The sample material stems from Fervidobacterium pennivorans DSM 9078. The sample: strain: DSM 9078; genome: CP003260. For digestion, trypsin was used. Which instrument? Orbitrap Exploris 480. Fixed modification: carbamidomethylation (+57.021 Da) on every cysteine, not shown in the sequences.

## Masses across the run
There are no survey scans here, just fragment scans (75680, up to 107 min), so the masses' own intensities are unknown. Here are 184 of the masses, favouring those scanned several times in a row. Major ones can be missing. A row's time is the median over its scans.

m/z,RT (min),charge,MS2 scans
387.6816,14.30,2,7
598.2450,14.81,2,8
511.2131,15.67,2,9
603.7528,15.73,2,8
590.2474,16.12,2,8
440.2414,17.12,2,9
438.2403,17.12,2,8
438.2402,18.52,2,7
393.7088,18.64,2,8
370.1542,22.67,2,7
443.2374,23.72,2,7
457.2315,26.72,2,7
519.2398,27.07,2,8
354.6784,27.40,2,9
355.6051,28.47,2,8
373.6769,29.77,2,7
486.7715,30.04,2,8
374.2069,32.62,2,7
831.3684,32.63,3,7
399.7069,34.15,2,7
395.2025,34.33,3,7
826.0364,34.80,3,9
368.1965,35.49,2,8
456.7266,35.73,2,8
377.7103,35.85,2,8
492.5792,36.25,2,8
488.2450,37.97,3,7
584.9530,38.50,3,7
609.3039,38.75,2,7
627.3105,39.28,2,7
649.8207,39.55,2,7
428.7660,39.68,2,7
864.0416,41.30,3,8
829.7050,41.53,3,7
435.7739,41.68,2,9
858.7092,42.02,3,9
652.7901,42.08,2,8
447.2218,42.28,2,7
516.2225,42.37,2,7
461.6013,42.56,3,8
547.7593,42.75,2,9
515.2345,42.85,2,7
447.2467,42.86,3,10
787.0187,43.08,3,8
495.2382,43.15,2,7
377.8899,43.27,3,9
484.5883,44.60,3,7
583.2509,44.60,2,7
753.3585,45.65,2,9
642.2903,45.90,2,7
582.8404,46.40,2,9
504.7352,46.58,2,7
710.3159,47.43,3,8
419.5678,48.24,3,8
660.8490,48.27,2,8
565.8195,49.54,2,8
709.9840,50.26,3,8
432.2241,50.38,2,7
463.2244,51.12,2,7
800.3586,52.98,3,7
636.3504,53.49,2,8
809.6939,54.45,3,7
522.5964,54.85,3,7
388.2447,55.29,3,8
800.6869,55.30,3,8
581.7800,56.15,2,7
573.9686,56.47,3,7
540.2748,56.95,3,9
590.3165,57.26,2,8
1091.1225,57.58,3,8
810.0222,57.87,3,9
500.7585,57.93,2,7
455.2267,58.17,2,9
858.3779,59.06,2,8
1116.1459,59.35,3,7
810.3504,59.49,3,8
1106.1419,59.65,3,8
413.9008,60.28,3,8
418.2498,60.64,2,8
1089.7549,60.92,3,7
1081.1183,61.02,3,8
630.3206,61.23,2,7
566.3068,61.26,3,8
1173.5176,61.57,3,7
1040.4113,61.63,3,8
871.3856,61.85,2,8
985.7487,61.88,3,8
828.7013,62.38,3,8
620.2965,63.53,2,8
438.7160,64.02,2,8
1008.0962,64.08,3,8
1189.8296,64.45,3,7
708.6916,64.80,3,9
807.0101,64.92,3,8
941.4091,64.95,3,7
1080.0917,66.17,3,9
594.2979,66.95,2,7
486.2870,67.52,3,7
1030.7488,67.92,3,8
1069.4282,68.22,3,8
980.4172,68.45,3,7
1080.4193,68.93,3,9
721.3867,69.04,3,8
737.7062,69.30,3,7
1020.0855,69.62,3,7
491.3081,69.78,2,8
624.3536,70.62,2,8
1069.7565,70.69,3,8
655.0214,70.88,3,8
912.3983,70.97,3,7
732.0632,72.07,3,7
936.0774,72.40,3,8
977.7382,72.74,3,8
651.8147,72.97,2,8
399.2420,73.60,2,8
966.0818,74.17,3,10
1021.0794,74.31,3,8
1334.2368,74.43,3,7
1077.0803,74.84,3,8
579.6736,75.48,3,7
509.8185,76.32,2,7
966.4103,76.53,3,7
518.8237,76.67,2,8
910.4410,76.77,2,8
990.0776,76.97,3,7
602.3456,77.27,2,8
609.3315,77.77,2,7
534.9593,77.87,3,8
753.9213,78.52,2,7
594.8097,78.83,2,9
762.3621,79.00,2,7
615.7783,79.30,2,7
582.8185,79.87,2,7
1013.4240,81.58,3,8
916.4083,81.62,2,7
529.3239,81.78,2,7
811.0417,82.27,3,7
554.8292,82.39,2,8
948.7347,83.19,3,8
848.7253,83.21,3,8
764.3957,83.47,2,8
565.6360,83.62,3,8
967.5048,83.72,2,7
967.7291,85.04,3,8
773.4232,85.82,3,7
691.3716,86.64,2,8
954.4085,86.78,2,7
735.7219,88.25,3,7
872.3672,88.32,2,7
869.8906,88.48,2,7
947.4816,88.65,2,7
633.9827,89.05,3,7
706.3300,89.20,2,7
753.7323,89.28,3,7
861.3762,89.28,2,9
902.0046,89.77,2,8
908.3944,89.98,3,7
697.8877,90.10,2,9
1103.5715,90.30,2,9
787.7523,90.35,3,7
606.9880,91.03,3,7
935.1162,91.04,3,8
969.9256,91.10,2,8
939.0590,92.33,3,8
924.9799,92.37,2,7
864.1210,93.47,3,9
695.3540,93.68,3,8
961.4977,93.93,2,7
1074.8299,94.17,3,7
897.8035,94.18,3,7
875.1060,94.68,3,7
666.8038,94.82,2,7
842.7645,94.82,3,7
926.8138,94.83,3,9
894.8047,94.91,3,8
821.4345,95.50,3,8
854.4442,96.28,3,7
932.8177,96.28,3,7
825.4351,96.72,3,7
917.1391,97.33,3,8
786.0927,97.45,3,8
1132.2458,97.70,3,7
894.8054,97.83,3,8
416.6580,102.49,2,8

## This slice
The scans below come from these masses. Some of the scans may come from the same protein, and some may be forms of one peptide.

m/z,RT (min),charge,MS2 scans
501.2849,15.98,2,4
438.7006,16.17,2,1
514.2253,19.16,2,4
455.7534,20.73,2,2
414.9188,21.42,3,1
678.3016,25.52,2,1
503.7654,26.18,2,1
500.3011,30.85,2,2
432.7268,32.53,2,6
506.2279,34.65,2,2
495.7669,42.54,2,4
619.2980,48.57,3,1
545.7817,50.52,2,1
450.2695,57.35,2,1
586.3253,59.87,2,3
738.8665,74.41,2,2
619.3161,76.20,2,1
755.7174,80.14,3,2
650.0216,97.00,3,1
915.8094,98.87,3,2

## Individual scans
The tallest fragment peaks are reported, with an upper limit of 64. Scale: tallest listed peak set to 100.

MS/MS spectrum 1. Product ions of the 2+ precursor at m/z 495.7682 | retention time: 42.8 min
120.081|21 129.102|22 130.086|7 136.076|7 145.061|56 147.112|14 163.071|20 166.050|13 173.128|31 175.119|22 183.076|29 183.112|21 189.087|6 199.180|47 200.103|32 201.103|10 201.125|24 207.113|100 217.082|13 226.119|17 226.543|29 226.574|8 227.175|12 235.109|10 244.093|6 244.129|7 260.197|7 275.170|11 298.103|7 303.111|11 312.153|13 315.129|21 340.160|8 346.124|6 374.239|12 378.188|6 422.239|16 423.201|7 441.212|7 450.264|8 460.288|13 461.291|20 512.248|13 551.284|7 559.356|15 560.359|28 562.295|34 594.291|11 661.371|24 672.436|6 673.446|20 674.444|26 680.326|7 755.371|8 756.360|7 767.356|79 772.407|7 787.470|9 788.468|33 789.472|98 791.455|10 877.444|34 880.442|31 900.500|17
Best candidate: LSEVGMNLK
Posterior probability: 0.99
Ion assignments:
147.112	y1 +K
260.197	y2 +L
374.239	y3 +N
562.295	y5 +GM
661.371	y6 +V
877.444	y8 +SE
201.125	b2 +LS
129.102	y1-H2O
130.086	y1-NH3
772.407	y7-H2O
183.112	b2-H2O
312.153	b3-H2O
173.128	a2

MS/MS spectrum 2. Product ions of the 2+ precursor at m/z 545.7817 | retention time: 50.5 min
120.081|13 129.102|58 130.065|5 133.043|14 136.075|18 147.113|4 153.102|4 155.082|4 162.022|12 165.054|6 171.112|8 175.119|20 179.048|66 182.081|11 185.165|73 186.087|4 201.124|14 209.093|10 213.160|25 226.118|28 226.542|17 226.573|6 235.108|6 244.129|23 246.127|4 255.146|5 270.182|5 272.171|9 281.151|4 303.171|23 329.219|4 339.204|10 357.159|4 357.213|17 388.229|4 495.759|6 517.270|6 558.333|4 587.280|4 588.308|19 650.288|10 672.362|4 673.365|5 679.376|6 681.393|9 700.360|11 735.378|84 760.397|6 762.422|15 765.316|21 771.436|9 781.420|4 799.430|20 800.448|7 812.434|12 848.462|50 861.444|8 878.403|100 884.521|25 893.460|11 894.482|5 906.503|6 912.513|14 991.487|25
Best candidate: VLLDRDSIC
Posterior probability: 0.99
Ion assignments:
179.048	y1 +C
650.288	y5
765.316	y6 +D
878.403	y7 +L
991.487	y8 +L
213.160	b2 +VL
799.430	b7
912.513	b8 +I
781.420	b7-H2O
185.165	a2
771.436	a7
884.521	a8
133.043	imm C(cam)

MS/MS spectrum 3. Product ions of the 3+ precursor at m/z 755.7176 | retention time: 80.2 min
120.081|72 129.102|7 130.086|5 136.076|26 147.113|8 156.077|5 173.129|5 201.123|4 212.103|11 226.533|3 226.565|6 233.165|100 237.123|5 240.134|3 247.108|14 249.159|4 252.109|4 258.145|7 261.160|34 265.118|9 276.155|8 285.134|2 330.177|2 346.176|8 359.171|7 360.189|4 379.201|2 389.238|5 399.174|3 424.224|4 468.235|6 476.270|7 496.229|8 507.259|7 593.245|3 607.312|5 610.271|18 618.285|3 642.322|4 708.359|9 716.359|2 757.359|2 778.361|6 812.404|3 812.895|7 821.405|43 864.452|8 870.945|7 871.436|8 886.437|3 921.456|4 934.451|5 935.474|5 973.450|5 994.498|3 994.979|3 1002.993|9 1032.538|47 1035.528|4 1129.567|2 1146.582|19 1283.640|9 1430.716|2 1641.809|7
Best candidate: FIYTVPNFHNPAGVTMSLEK
Posterior probability: 0.99
Ion assignments:
147.113	y1 +K
276.155	y2 +E
389.238	y3 +L
476.270	y4 +S
607.312	y5 +M
708.359	y6 +T
864.452	y8 +GV
935.474	y9 +A
1032.538	y10 +P
1146.582	y11 +N
1283.640	y12 +H
642.322	y12^2+
1430.716	y13 +F
1641.809	y15 +PN
821.405	y15^2+
870.945	y16^2+ +V
921.456	y17^2+ +T
1002.993	y18^2+ +Y
261.160	b2 +FI
424.224	b3 +Y
129.102	y1-H2O
130.086	y1-NH3
258.145	y2-H2O
1129.567	y11-NH3
812.404	y15-H2O^2+
812.895	y15-NH3^2+
507.259	b4-H2O
886.437	b16-H2O^2+
233.165	a2
173.129	int(TV-CO)
201.123	int(TV)
212.103	int(PN)
237.123	int(YT-CO)
247.108	int(YT-H2O)
252.109	int(HN)
265.118	int(YT)
285.134	int(FH)
359.171	int(PNF)
399.174	int(NFH)
496.229	int(PNFH)
610.271	int(PNFHN)
120.081	imm F
136.076	imm Y

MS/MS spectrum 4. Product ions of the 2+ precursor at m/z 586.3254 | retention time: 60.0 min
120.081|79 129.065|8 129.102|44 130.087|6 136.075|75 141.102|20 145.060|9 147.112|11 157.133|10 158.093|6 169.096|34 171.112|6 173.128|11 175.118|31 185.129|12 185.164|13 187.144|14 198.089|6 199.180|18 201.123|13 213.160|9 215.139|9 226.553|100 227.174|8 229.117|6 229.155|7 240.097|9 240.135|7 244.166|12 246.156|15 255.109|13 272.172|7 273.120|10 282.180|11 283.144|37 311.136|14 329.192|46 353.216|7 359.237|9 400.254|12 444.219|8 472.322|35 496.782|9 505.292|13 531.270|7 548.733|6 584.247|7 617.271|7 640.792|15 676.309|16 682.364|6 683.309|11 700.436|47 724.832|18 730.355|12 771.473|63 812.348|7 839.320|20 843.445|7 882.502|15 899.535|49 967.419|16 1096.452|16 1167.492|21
Best candidate: GSQQALDLLAR
Posterior probability: 0.99
Ion assignments:
175.118	y1 +R
246.156	y2 +A
359.237	y3 +L
472.322	y4 +L
700.436	y6 +LD
771.473	y7 +A
899.535	y8 +Q
145.060	b2 +GS
273.120	b3 +Q
158.093	y1-NH3
882.502	y8-NH3
505.292	y9-H2O^2+
255.109	b3-H2O
683.309	b7-NH3

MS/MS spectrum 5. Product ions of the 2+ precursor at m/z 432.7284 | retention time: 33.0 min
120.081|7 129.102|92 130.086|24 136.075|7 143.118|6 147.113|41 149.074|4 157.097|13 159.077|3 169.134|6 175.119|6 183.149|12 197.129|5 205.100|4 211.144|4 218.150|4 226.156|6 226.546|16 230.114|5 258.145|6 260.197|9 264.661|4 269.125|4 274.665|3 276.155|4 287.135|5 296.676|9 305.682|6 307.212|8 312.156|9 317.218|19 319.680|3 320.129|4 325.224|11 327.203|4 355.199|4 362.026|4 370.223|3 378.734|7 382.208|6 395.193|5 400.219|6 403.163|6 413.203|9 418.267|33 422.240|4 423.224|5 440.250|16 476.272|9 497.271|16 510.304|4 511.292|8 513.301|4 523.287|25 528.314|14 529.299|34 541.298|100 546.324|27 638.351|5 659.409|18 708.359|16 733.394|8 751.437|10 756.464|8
Relative to scan 3, this peptide measures about 1400.69 Da lighter. Shared peaks include that scan's y1, y2, y4 and y6.
Best candidate: GVTMSLEK
Posterior probability: 0.95
Ion assignments:
147.113	y1 +K
276.155	y2 +E
476.272	y4 +SL
708.359	y6 +TM
157.097	b2 +GV
258.145	b3 +T
130.086	y1-NH3
129.102	a2
320.129	int(TMS)

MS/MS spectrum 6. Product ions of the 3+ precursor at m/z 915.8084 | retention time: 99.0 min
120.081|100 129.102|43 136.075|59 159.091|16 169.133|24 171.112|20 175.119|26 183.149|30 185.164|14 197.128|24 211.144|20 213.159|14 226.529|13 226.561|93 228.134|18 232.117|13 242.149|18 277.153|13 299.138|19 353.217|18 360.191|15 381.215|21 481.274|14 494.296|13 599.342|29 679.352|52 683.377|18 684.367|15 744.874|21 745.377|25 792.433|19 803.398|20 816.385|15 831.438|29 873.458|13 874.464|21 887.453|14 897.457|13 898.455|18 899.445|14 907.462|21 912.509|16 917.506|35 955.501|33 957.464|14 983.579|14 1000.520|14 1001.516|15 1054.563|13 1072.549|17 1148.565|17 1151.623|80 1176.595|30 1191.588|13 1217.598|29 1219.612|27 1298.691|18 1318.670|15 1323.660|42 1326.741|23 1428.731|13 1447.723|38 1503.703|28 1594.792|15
Best candidate: VLLDRDSICFVEFPVYLGAASAFR
Posterior probability: 0.99
Ion assignments:
175.119	y1 +R
679.352	y7
792.433	y8 +L
955.501	y9 +Y
1054.563	y10 +V
1151.623	y11 +P
1298.691	y12 +F
1323.660	y23^2+
213.159	b2 +VL
912.509	b8
1072.549	b9 +C
1219.612	b10 +F
1318.670	b11 +V
1447.723	b12 +E
1594.792	b13 +F
232.117	y4-NH3^2+
887.453	b15-NH3^2+
185.164	a2
242.149	int(LGA)
360.191	int(PVY)
120.081	imm F
136.075	imm Y

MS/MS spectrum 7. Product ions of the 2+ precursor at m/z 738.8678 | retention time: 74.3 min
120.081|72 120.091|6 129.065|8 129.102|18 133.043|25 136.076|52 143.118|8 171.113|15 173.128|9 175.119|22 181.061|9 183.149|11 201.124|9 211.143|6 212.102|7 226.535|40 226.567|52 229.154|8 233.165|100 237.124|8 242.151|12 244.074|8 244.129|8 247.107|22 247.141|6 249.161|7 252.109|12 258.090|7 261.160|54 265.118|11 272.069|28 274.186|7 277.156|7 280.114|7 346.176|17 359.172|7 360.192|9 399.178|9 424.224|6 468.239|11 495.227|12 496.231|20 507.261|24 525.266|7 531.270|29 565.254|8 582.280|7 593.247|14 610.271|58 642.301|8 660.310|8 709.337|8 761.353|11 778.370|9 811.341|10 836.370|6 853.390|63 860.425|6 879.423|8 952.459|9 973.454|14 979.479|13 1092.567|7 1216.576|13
Against scan 3, this peptide measures about 788.41 Da lighter. The peaks in common include scan 3's b2 and b3. Moved by the same mass: that scan's y10 to 244.129 (y3 here), y12 to 495.227 (y5 here), y13 to 642.301 (y6 here), y15 to 853.390 (y8 here).
Best candidate: FIYTVPNFHNPAG
Posterior probability: 0.99
Ion assignments:
244.129	y3 +PAG
495.227	y5 +HN
642.301	y6 +F
853.390	y8 +PN
952.459	y9 +V
1216.576	y11 +YT
261.160	b2 +FI
424.224	b3 +Y
525.266	b4 +T
129.065	y2-H2O
836.370	y8-NH3
507.261	b4-H2O
233.165	a2
359.172	int(PNF)
399.178	int(NFH)
496.231	int(PNFH)
610.271	int(PNFHN)
120.081	imm F
136.076	imm Y

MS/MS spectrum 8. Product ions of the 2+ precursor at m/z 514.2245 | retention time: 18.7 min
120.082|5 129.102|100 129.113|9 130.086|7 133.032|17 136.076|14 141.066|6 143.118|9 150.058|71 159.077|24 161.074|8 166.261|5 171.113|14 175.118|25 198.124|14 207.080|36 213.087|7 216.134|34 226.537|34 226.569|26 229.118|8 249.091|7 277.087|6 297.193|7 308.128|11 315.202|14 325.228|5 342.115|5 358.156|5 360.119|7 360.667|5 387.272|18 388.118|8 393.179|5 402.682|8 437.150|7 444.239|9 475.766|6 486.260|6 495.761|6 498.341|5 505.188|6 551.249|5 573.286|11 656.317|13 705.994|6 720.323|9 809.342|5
Best candidate: SKVEEM(+15.99)TGM
Posterior probability: 0.99
Ion assignments:
150.058	y1 +M
207.080	y2 +G
308.128	y3 +T
216.134	b2 +SK
315.202	b3 +V
573.286	b5 +EE
720.323	b6 +M(+15.99)
360.667	b6^2+
437.150	y4-H2O
198.124	b2-H2O
297.193	b3-H2O

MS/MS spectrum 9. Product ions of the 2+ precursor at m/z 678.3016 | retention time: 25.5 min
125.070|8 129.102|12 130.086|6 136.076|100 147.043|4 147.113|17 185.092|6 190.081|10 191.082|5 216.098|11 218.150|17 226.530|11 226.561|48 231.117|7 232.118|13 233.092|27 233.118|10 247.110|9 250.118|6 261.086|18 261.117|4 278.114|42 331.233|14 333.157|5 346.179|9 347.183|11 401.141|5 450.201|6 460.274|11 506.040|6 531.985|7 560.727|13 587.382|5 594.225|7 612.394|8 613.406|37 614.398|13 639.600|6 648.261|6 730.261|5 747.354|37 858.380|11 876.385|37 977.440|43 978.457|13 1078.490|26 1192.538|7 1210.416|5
Best candidate: YNTTEGDDELAK
Posterior probability: 0.99
Ion assignments:
147.113	y1 +K
218.150	y2 +A
331.233	y3 +L
460.274	y4 +E
747.354	y7 +GDD
876.385	y8 +E
977.440	y9 +T
1078.490	y10 +T
1192.538	y11 +N
278.114	b2 +YN
129.102	y1-H2O
130.086	y1-NH3
858.380	y8-H2O
261.086	b2-NH3
648.261	b6-H2O
250.118	a2
216.098	int(NT)
136.076	imm Y

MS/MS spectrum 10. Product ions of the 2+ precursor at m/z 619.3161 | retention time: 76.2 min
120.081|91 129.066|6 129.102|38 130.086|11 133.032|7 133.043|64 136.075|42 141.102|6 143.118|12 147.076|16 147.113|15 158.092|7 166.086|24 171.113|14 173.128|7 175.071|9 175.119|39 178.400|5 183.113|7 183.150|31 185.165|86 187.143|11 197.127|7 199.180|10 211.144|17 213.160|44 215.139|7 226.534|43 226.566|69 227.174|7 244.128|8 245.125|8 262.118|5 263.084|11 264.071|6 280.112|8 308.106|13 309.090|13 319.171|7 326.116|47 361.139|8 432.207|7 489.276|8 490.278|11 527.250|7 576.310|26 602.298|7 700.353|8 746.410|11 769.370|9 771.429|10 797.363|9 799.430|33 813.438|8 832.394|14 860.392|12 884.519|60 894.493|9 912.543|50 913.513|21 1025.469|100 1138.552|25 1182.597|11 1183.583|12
Relative to scan 2, this peptide measures about 147.07 Da heavier. Recurring here: scan 2's b2 and b7. Moved by the same mass: that scan's y1 to 326.116 (y2 here), y5 to 797.363 (y6 here), y7 to 1025.469 (y8 here), y8 to 1138.552 (y9 here).
Best candidate: VLLDRDSICF
Posterior probability: 0.99
Ion assignments:
166.086	y1 +F
326.116	y2 +C
797.363	y6
1025.469	y8 +LD
1138.552	y9 +L
213.160	b2 +VL
799.430	b7
308.106	y2-H2O
185.165	a2
771.429	a7
120.081	imm F
133.043	imm C(cam)

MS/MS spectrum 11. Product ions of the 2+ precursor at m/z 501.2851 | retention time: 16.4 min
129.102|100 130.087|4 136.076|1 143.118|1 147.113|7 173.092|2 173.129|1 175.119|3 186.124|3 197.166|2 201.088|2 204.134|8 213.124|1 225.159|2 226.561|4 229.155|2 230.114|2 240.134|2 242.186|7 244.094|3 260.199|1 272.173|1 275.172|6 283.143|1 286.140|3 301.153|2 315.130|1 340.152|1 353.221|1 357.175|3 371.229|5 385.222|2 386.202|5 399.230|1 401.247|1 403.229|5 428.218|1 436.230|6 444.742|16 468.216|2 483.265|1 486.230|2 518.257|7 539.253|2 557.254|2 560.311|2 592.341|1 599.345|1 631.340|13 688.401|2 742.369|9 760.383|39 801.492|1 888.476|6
Best candidate: LKELDQAGK
Posterior probability: 0.99
Ion assignments:
147.113	y1 +K
204.134	y2 +G
275.172	y3 +A
403.229	y4 +Q
518.257	y5 +D
631.340	y6 +L
760.383	y7 +E
888.476	y8 +K
444.742	y8^2+
242.186	b2 +LK
371.229	b3 +E
599.345	b5 +LD
129.102	y1-H2O
130.087	y1-NH3
186.124	y2-H2O
385.222	y4-H2O
386.202	y4-NH3
742.369	y7-H2O
436.230	y8-NH3^2+
225.159	b2-NH3
353.221	b3-H2O
244.094	int(DQ)
315.130	int(DQA)
357.175	int(LDQ)

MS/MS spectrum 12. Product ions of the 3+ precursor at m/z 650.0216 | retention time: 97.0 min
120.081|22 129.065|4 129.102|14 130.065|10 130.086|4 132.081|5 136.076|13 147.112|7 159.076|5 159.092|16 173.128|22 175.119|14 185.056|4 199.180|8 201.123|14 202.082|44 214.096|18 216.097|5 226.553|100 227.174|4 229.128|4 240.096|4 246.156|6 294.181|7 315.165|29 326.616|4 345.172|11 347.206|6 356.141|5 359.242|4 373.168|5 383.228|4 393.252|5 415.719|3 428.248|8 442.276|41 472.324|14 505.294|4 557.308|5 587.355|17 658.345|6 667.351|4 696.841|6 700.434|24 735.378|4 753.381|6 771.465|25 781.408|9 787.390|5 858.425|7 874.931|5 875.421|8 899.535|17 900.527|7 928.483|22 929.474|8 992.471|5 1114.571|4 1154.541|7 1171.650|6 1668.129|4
Relative to scan 4, the neutral mass is about 776.41 Da heavier. The peaks in common include scan 4's y1, y2, y3, y4, y6, y7 and y8.
Best candidate: SNLLFTTGSQQALDLLAR
Posterior probability: 0.99
Ion assignments:
175.119	y1 +R
246.156	y2 +A
359.242	y3 +L
472.324	y4 +L
587.355	y5 +D
294.181	y5^2+
700.434	y6 +L
771.465	y7 +A
899.535	y8 +Q
1171.650	y11 +GSQ
202.082	b2 +SN
315.165	b3 +L
428.248	b4 +L
229.128	y2-NH3
505.294	y9-H2O^2+
185.056	b2-NH3
557.308	b5-H2O
658.345	b6-H2O
120.081	imm F

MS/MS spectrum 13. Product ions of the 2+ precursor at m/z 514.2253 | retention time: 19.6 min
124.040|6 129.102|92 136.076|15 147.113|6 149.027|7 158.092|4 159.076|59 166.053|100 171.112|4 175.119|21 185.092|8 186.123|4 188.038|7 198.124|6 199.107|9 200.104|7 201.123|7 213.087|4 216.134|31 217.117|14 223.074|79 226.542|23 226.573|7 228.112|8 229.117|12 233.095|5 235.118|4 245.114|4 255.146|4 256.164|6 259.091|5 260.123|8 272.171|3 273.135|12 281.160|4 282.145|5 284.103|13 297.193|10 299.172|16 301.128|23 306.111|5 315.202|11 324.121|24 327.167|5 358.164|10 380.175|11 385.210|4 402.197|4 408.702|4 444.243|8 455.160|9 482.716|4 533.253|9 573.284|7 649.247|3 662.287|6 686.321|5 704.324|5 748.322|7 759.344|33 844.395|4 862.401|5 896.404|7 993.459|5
Same precursor as scan 8. A modification may sit on another residue here, which would move the fragments between the two sites. Shared peaks include scan 8's b2, b3 and b5.
Best candidate: SKVEEMTGM(+15.99)
Posterior probability: 0.99
Ion assignments:
166.053	y1 +M(+15.99)
223.074	y2 +G
324.121	y3 +T
455.160	y4 +M
216.134	b2 +SK
315.202	b3 +V
444.243	b4 +E
573.284	b5 +E
704.324	b6 +M
862.401	b8 +TG
159.076	y2-CH4SO
260.123	y3-CH4SO
306.111	y3-H2O
649.247	y6-CH4SO
198.124	b2-H2O
199.107	b2-NH3
297.193	b3-H2O
686.321	b6-H2O
844.395	b8-H2O

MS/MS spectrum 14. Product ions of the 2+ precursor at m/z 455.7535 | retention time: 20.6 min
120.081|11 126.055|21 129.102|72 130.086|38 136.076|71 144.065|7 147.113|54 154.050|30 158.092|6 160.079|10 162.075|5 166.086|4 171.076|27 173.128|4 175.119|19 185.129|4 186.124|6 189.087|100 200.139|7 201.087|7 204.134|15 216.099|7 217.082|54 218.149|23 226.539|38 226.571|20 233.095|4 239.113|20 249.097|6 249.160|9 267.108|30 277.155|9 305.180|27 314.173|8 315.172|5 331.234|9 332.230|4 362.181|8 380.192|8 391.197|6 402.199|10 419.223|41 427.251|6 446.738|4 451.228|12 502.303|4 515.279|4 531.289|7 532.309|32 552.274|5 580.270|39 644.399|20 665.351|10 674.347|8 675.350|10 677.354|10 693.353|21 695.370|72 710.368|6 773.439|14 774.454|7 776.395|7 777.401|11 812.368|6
Best candidate: HELAEIAK
Posterior probability: 0.99
Ion assignments:
147.113	y1 +K
218.149	y2 +A
331.234	y3 +I
644.399	y6 +LAE
773.439	y7 +E
267.108	b2 +HE
380.192	b3 +L
451.228	b4 +A
580.270	b5 +E
693.353	b6 +I
129.102	y1-H2O
130.086	y1-NH3
200.139	y2-H2O
249.097	b2-H2O
362.181	b3-H2O
675.350	b6-H2O
239.113	a2
552.274	a5
314.173	int(ELA)
427.251	int(LAEI)
Looks chimeric with: SEYLNTGK, charge 2, m/z 456.23; its peaks: y2 204.134, b2 217.082, y3 305.180, y4 419.223, y5 532.309, y6 695.370

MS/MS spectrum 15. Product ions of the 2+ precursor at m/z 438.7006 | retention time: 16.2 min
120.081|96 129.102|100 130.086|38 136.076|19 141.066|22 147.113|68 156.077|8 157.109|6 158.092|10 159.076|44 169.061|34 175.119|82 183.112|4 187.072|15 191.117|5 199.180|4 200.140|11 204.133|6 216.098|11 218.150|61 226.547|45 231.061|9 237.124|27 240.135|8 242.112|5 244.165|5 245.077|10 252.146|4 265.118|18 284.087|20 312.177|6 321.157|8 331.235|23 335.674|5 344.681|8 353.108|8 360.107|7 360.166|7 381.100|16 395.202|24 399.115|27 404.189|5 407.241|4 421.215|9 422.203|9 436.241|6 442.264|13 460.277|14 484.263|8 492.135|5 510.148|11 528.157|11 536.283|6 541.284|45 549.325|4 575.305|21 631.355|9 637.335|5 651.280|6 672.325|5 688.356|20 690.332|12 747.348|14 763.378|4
Relative to scan 9, this peptide measures about 479.20 Da lighter. The peaks in common include that scan's y1, y2, y3, y4 and y7.
Best candidate: EGDDELAK
Posterior probability: 0.99
Ion assignments:
147.113	y1 +K
218.150	y2 +A
331.235	y3 +L
460.277	y4 +E
575.305	y5 +D
690.332	y6 +D
747.348	y7 +G
187.072	b2 +EG
129.102	y1-H2O
130.086	y1-NH3
200.140	y2-H2O
442.264	y4-H2O
672.325	y6-H2O
169.061	b2-H2O
284.087	b3-H2O
399.115	b4-H2O
528.157	b5-H2O
159.076	a2
360.107	int(DDE)

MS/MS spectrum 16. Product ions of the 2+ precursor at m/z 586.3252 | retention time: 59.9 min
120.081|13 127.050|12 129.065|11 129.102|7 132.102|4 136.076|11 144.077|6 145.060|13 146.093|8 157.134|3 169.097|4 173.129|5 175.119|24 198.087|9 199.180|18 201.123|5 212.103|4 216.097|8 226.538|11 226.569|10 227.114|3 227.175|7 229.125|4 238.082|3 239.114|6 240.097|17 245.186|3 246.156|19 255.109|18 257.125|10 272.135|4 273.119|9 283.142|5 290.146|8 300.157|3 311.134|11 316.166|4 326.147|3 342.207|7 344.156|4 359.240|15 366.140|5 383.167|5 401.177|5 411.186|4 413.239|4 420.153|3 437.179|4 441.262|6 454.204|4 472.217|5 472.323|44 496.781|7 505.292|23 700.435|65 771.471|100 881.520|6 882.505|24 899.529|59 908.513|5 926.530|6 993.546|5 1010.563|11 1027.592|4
Same precursor as scan 4 and at about the same time. The peaks in common include that scan's b3, y1, y2, y3, y4, y6, y7 and y8.
Best candidate: GSQQALDLLAR
Posterior probability: 0.99
Ion assignments:
175.119	y1 +R
246.156	y2 +A
359.240	y3 +L
472.323	y4 +L
700.435	y6 +LD
771.471	y7 +A
899.529	y8 +Q
1027.592	y9 +Q
145.060	b2 +GS
273.119	b3 +Q
401.177	b4 +Q
472.217	b5 +A
881.520	y8-H2O
882.505	y8-NH3
441.262	y8-H2O^2+
1010.563	y9-NH3
505.292	y9-H2O^2+
127.050	b2-H2O
255.109	b3-H2O
383.167	b4-H2O
454.204	b5-H2O
198.087	int(SQ-H2O)
199.180	int(LL-CO)
216.097	int(SQ)
227.175	int(LL)
257.125	int(QQ)
300.157	int(ALD)
326.147	int(SQQ-H2O)
344.156	int(SQQ)
413.239	int(ALDL)

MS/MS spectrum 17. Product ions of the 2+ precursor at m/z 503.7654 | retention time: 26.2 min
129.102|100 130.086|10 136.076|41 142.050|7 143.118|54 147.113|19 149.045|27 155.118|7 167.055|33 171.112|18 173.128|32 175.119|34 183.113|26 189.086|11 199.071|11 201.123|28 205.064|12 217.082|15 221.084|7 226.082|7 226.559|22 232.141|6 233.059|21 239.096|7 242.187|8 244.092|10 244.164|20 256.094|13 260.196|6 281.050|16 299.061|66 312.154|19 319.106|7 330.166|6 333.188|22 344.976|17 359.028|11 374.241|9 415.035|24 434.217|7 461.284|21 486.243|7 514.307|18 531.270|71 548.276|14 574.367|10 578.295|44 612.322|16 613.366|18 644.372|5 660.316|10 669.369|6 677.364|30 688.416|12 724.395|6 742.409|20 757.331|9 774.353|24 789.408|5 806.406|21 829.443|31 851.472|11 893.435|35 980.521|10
Against scan 1, this peptide measures about 15.99 Da heavier. The peaks in common include scan 1's b2, y1, y2 and y3. Moved by the same mass: scan 1's y5 to 578.295, y6 to 677.364, y8 to 893.435.
Best candidate: LSEVGM(+15.99)NLK
Posterior probability: 0.99
Ion assignments:
147.113	y1 +K
260.196	y2 +L
374.241	y3 +N
578.295	y5 +GM(+15.99)
677.364	y6 +V
806.406	y7 +E
893.435	y8 +S
201.123	b2 +LS
330.166	b3 +E
129.102	y1-H2O
130.086	y1-NH3
242.187	y2-H2O
613.366	y6-CH4SO
742.409	y7-CH4SO
829.443	y8-CH4SO
183.113	b2-H2O
312.154	b3-H2O
173.128	a2
319.106	int(GM(+15.99)N)
Looks chimeric with: AVLKDEYNLKTGR, charge 3, m/z 502.95; its peaks: b2 171.112, y1 175.119, y2 232.141, y3 333.188, y4 461.284, y5 574.367, y7 851.472, y8 980.521

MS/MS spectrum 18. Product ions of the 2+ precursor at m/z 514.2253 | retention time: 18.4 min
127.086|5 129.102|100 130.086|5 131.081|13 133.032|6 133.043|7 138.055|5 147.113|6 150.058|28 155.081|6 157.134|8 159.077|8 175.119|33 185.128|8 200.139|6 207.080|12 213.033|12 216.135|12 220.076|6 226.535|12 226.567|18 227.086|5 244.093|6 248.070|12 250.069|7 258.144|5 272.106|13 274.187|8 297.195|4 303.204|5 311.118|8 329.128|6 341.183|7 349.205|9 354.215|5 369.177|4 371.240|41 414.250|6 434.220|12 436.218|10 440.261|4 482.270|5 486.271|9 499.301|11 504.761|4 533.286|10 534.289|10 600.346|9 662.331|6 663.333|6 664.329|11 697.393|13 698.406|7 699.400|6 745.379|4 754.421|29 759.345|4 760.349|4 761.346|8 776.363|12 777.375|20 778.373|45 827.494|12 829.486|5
Best candidate: SKVEEM(+15.99)TGM
Posterior probability: 0.40
Ion assignments:
150.058	y1 +M
207.080	y2 +G
216.135	b2 +SK
297.195	b3-H2O

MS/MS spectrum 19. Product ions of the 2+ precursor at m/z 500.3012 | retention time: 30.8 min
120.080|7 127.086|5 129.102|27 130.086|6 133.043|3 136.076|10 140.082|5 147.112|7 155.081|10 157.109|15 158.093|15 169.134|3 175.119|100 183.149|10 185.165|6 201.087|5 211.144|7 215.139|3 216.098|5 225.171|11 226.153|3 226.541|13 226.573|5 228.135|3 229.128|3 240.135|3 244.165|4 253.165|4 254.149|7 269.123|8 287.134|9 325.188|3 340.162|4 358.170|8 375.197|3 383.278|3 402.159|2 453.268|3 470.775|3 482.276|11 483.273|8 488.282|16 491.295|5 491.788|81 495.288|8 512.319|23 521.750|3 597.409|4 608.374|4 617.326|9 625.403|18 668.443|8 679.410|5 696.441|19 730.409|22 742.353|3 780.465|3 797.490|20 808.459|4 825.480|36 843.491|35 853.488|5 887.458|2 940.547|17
Best candidate: RLIEIAER
Posterior probability: 0.99
Ion assignments:
175.119	y1 +R
375.197	y3 +AE
488.282	y4 +I
617.326	y5 +E
730.409	y6 +I
843.491	y7 +L
383.278	b3 +RLI
512.319	b4 +E
625.403	b5 +I
696.441	b6 +A
825.480	b7 +E
157.109	y1-H2O
158.093	y1-NH3
287.134	y2-NH3
358.170	y3-NH3
253.165	b2-NH3
495.288	b4-NH3
608.374	b5-NH3
679.410	b6-NH3
808.459	b7-NH3
597.409	a5
668.443	a6
797.490	a7
491.295	parent-H2O^2+
491.788	parent-NH3^2+
201.087	int(AE)

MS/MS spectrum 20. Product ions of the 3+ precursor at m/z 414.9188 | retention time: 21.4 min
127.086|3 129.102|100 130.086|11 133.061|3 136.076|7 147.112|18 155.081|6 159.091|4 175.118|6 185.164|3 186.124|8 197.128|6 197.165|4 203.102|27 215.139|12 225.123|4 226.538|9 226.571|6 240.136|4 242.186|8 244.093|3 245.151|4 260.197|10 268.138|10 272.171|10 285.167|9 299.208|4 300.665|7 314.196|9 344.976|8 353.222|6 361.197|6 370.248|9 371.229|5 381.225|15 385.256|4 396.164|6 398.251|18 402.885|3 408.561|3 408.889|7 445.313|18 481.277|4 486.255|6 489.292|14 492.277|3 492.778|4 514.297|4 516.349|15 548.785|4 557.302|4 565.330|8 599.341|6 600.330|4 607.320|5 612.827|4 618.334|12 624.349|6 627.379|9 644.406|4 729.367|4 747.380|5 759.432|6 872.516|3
Against scan 11, this peptide measures about 241.18 Da heavier. Shared peaks include that scan's b2, b3, b5 and y1. Shifted by that mass: scan 11's y2 to 445.313 (y4 here), y3 to 516.349 (y5 here), y4 to 644.406 (y6 here), y5 to 759.432 (y7 here), y6 to 872.516 (y8 here).
Best candidate: LKELDQAGKLK
Posterior probability: 0.99
Ion assignments:
147.112	y1 +K
260.197	y2 +L
445.313	y4 +GK
516.349	y5 +A
644.406	y6 +Q
759.432	y7 +D
872.516	y8 +L
565.330	y10^2+ +KE
242.186	b2 +LK
371.229	b3 +E
599.341	b5 +LD
492.277	b9^2+
129.102	y1-H2O
130.086	y1-NH3
627.379	y6-NH3
314.196	y6-NH3^2+
353.222	b3-H2O
299.208	int(GKL)
486.255	int(KELD)
492.778	b9^2+ M+1
Looks chimeric with: QRLPEEWRK, charge 3, m/z 414.56; its peaks: b2 285.167, b3 398.251, y3 489.292, y4 618.334, b5 624.349, y5 747.380

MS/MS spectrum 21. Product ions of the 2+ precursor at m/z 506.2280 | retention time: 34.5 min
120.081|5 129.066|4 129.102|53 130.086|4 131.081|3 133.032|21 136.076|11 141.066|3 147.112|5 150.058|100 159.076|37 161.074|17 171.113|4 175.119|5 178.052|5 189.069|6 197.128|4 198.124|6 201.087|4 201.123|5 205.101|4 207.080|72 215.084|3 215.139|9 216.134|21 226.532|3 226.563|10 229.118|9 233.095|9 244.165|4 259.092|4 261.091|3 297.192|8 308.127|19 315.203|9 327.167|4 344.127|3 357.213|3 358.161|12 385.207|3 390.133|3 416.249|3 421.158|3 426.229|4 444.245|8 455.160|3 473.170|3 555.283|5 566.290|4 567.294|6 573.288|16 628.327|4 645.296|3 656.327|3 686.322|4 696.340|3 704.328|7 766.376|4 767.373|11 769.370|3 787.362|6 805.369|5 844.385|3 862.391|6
Relative to scan 8, the neutral mass is about 15.99 Da lighter. Shared peaks include that scan's b2, b3, b5, y1, y2 and y3. Shifted by that mass: that scan's b6 to 704.328.
Best candidate: SKVEEMTGM
Posterior probability: 0.99
Ion assignments:
150.058	y1 +M
207.080	y2 +G
308.127	y3 +T
216.134	b2 +SK
315.203	b3 +V
444.245	b4 +E
573.288	b5 +E
704.328	b6 +M
805.369	b7 +T
862.391	b8 +G
189.069	y2-H2O
421.158	y4-H2O
198.124	b2-H2O
297.192	b3-H2O
555.283	b5-H2O
686.322	b6-H2O
787.362	b7-H2O
844.385	b8-H2O
416.249	a4
131.081	int(TG-CO)
141.066	int(TG-H2O)
159.076	int(TG)
201.123	int(VE-CO)
205.101	int(MT-CO)
215.084	int(MT-H2O)
229.118	int(VE)
233.095	int(MT)
259.092	int(EE)
261.091	int(EM)
357.213	int(KVE)
358.161	int(VEE)
390.133	int(EEM)

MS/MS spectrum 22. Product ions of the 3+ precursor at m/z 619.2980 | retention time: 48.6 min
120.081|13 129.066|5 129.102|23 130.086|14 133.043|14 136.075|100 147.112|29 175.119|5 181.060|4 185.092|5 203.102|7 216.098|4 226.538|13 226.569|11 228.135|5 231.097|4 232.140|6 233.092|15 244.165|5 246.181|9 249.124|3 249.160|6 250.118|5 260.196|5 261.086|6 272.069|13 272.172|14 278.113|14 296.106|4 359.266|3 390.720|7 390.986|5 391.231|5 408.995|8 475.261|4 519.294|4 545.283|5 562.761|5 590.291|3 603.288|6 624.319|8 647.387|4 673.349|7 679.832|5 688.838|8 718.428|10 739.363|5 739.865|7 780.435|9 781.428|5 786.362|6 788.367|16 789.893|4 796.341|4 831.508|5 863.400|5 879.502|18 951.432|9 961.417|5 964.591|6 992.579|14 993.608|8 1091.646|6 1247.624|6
Against scan 9, this peptide measures about 500.28 Da heavier. Recurring here: that scan's b2 and y1. Moved by the same mass: scan 9's y2 to 718.428 (y6 here), y3 to 831.508 (y7 here), y7 to 1247.624 (y11 here).
Best candidate: YNTTEGDDELAKQMIK
Posterior probability: 0.99
Ion assignments:
147.112	y1 +K
260.196	y2 +I
391.231	y3 +M
519.294	y4 +Q
647.387	y5 +K
718.428	y6 +A
831.508	y7 +L
1247.624	y11
624.319	y11^2+
688.838	y12^2+ +E
739.363	y13^2+ +T
789.893	y14^2+ +T
278.113	b2 +YN
129.102	y1-H2O
130.086	y1-NH3
679.832	y12-H2O^2+
261.086	b2-NH3
250.118	a2
136.075	imm Y
739.865	y13^2+ M+1

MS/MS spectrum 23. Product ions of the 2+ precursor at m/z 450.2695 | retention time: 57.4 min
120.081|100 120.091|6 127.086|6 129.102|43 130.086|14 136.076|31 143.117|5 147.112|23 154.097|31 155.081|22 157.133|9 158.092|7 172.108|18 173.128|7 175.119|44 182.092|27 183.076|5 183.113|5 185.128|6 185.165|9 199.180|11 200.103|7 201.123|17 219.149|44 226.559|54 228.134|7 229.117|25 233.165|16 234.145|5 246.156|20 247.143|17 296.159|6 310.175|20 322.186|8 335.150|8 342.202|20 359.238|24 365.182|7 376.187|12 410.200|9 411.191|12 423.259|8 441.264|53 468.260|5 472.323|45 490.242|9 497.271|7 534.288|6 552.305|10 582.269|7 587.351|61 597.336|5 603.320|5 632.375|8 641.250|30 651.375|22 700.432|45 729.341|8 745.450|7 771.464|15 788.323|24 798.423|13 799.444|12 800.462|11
Compared with scan 16, this peptide measures about 272.11 Da lighter. The peaks in common include scan 16's y1, y2, y3, y4, y6 and y7. Moved by the same mass: that scan's b5 to 200.103 (b2 here).
Best candidate: QALDLLAR
Posterior probability: 0.99
Ion assignments:
175.119	y1 +R
246.156	y2 +A
359.238	y3 +L
472.323	y4 +L
587.351	y5 +D
700.432	y6 +L
771.464	y7 +A
200.103	b2 +QA
158.092	y1-NH3
342.202	y6-NH3^2+
182.092	b2-H2O
183.076	b2-NH3
296.159	b3-NH3
410.200	b4-H2O
411.191	b4-NH3
172.108	a2
441.264	parent-H2O^2+

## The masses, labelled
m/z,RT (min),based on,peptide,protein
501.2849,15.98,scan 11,LKELDQAGK,Transcriptional regulator with HTH domain and aminotransferase domain (H9UAE1)
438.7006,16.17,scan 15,EGDDELAK,Transcriptional regulator with HTH domain and aminotransferase domain (H9UAE1)
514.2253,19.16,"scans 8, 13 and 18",SKVEEMTGM(+15.99),Asp23/Gls24 family envelope stress response protein (H9UBX1)
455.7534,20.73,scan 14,HELAEIAK,Transcriptional regulator with HTH domain and aminotransferase domain (H9UAE1)
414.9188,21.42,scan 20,LKELDQAGKLK,Transcriptional regulator with HTH domain and aminotransferase domain (H9UAE1)
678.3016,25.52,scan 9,YNTTEGDDELAK,Transcriptional regulator with HTH domain and aminotransferase domain (H9UAE1)
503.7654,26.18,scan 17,LSEVGM(+15.99)NLK,Transcriptional regulator with HTH domain and aminotransferase domain (H9UAE1)
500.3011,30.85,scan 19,RLIEIAER,Transcriptional regulator with HTH domain and aminotransferase domain (H9UAE1)
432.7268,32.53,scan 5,GVTMSLEK,Transcriptional regulator with HTH domain and aminotransferase domain (H9UAE1)
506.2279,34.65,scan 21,SKVEEMTGM,Asp23/Gls24 family envelope stress response protein (H9UBX1)
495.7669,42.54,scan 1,LSEVGMNLK,Transcriptional regulator with HTH domain and aminotransferase domain (H9UAE1)
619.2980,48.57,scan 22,YNTTEGDDELAKQMIK,Transcriptional regulator with HTH domain and aminotransferase domain (H9UAE1)
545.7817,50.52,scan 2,VLLDRDSIC,Transcriptional regulator with HTH domain and aminotransferase domain (H9UAE1)
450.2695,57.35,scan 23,QALDLLAR,Transcriptional regulator with HTH domain and aminotransferase domain (H9UAE1)
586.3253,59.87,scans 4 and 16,GSQQALDLLAR,Transcriptional regulator with HTH domain and aminotransferase domain (H9UAE1)
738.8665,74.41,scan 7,FIYTVPNFHNPAG,Transcriptional regulator with HTH domain and aminotransferase domain (H9UAE1)
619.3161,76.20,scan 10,VLLDRDSICF,Transcriptional regulator with HTH domain and aminotransferase domain (H9UAE1)
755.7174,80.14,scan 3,FIYTVPNFHNPAGVTMSLEK,Transcriptional regulator with HTH domain and aminotransferase domain (H9UAE1)
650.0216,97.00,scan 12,SNLLFTTGSQQALDLLAR,Transcriptional regulator with HTH domain and aminotransferase domain (H9UAE1)
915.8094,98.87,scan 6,VLLDRDSICFVEFPVYLGAASAFR,Transcriptional regulator with HTH domain and aminotransferase domain (H9UAE1)

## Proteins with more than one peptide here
- Scans 1, 2, 3, 4, 5, 6, 7, 9, 10, 11, 12, 14, 15, 16, 17, 19, 20, 22 and 23: 17 peptides of Transcriptional regulator with HTH domain and aminotransferase domain (Ferpe_0343, H9UAE1). These scans cover residues 7-15, 47-54, 67-82, 96-137, 162-172, 176-195 and 198-205 of its 411 residues.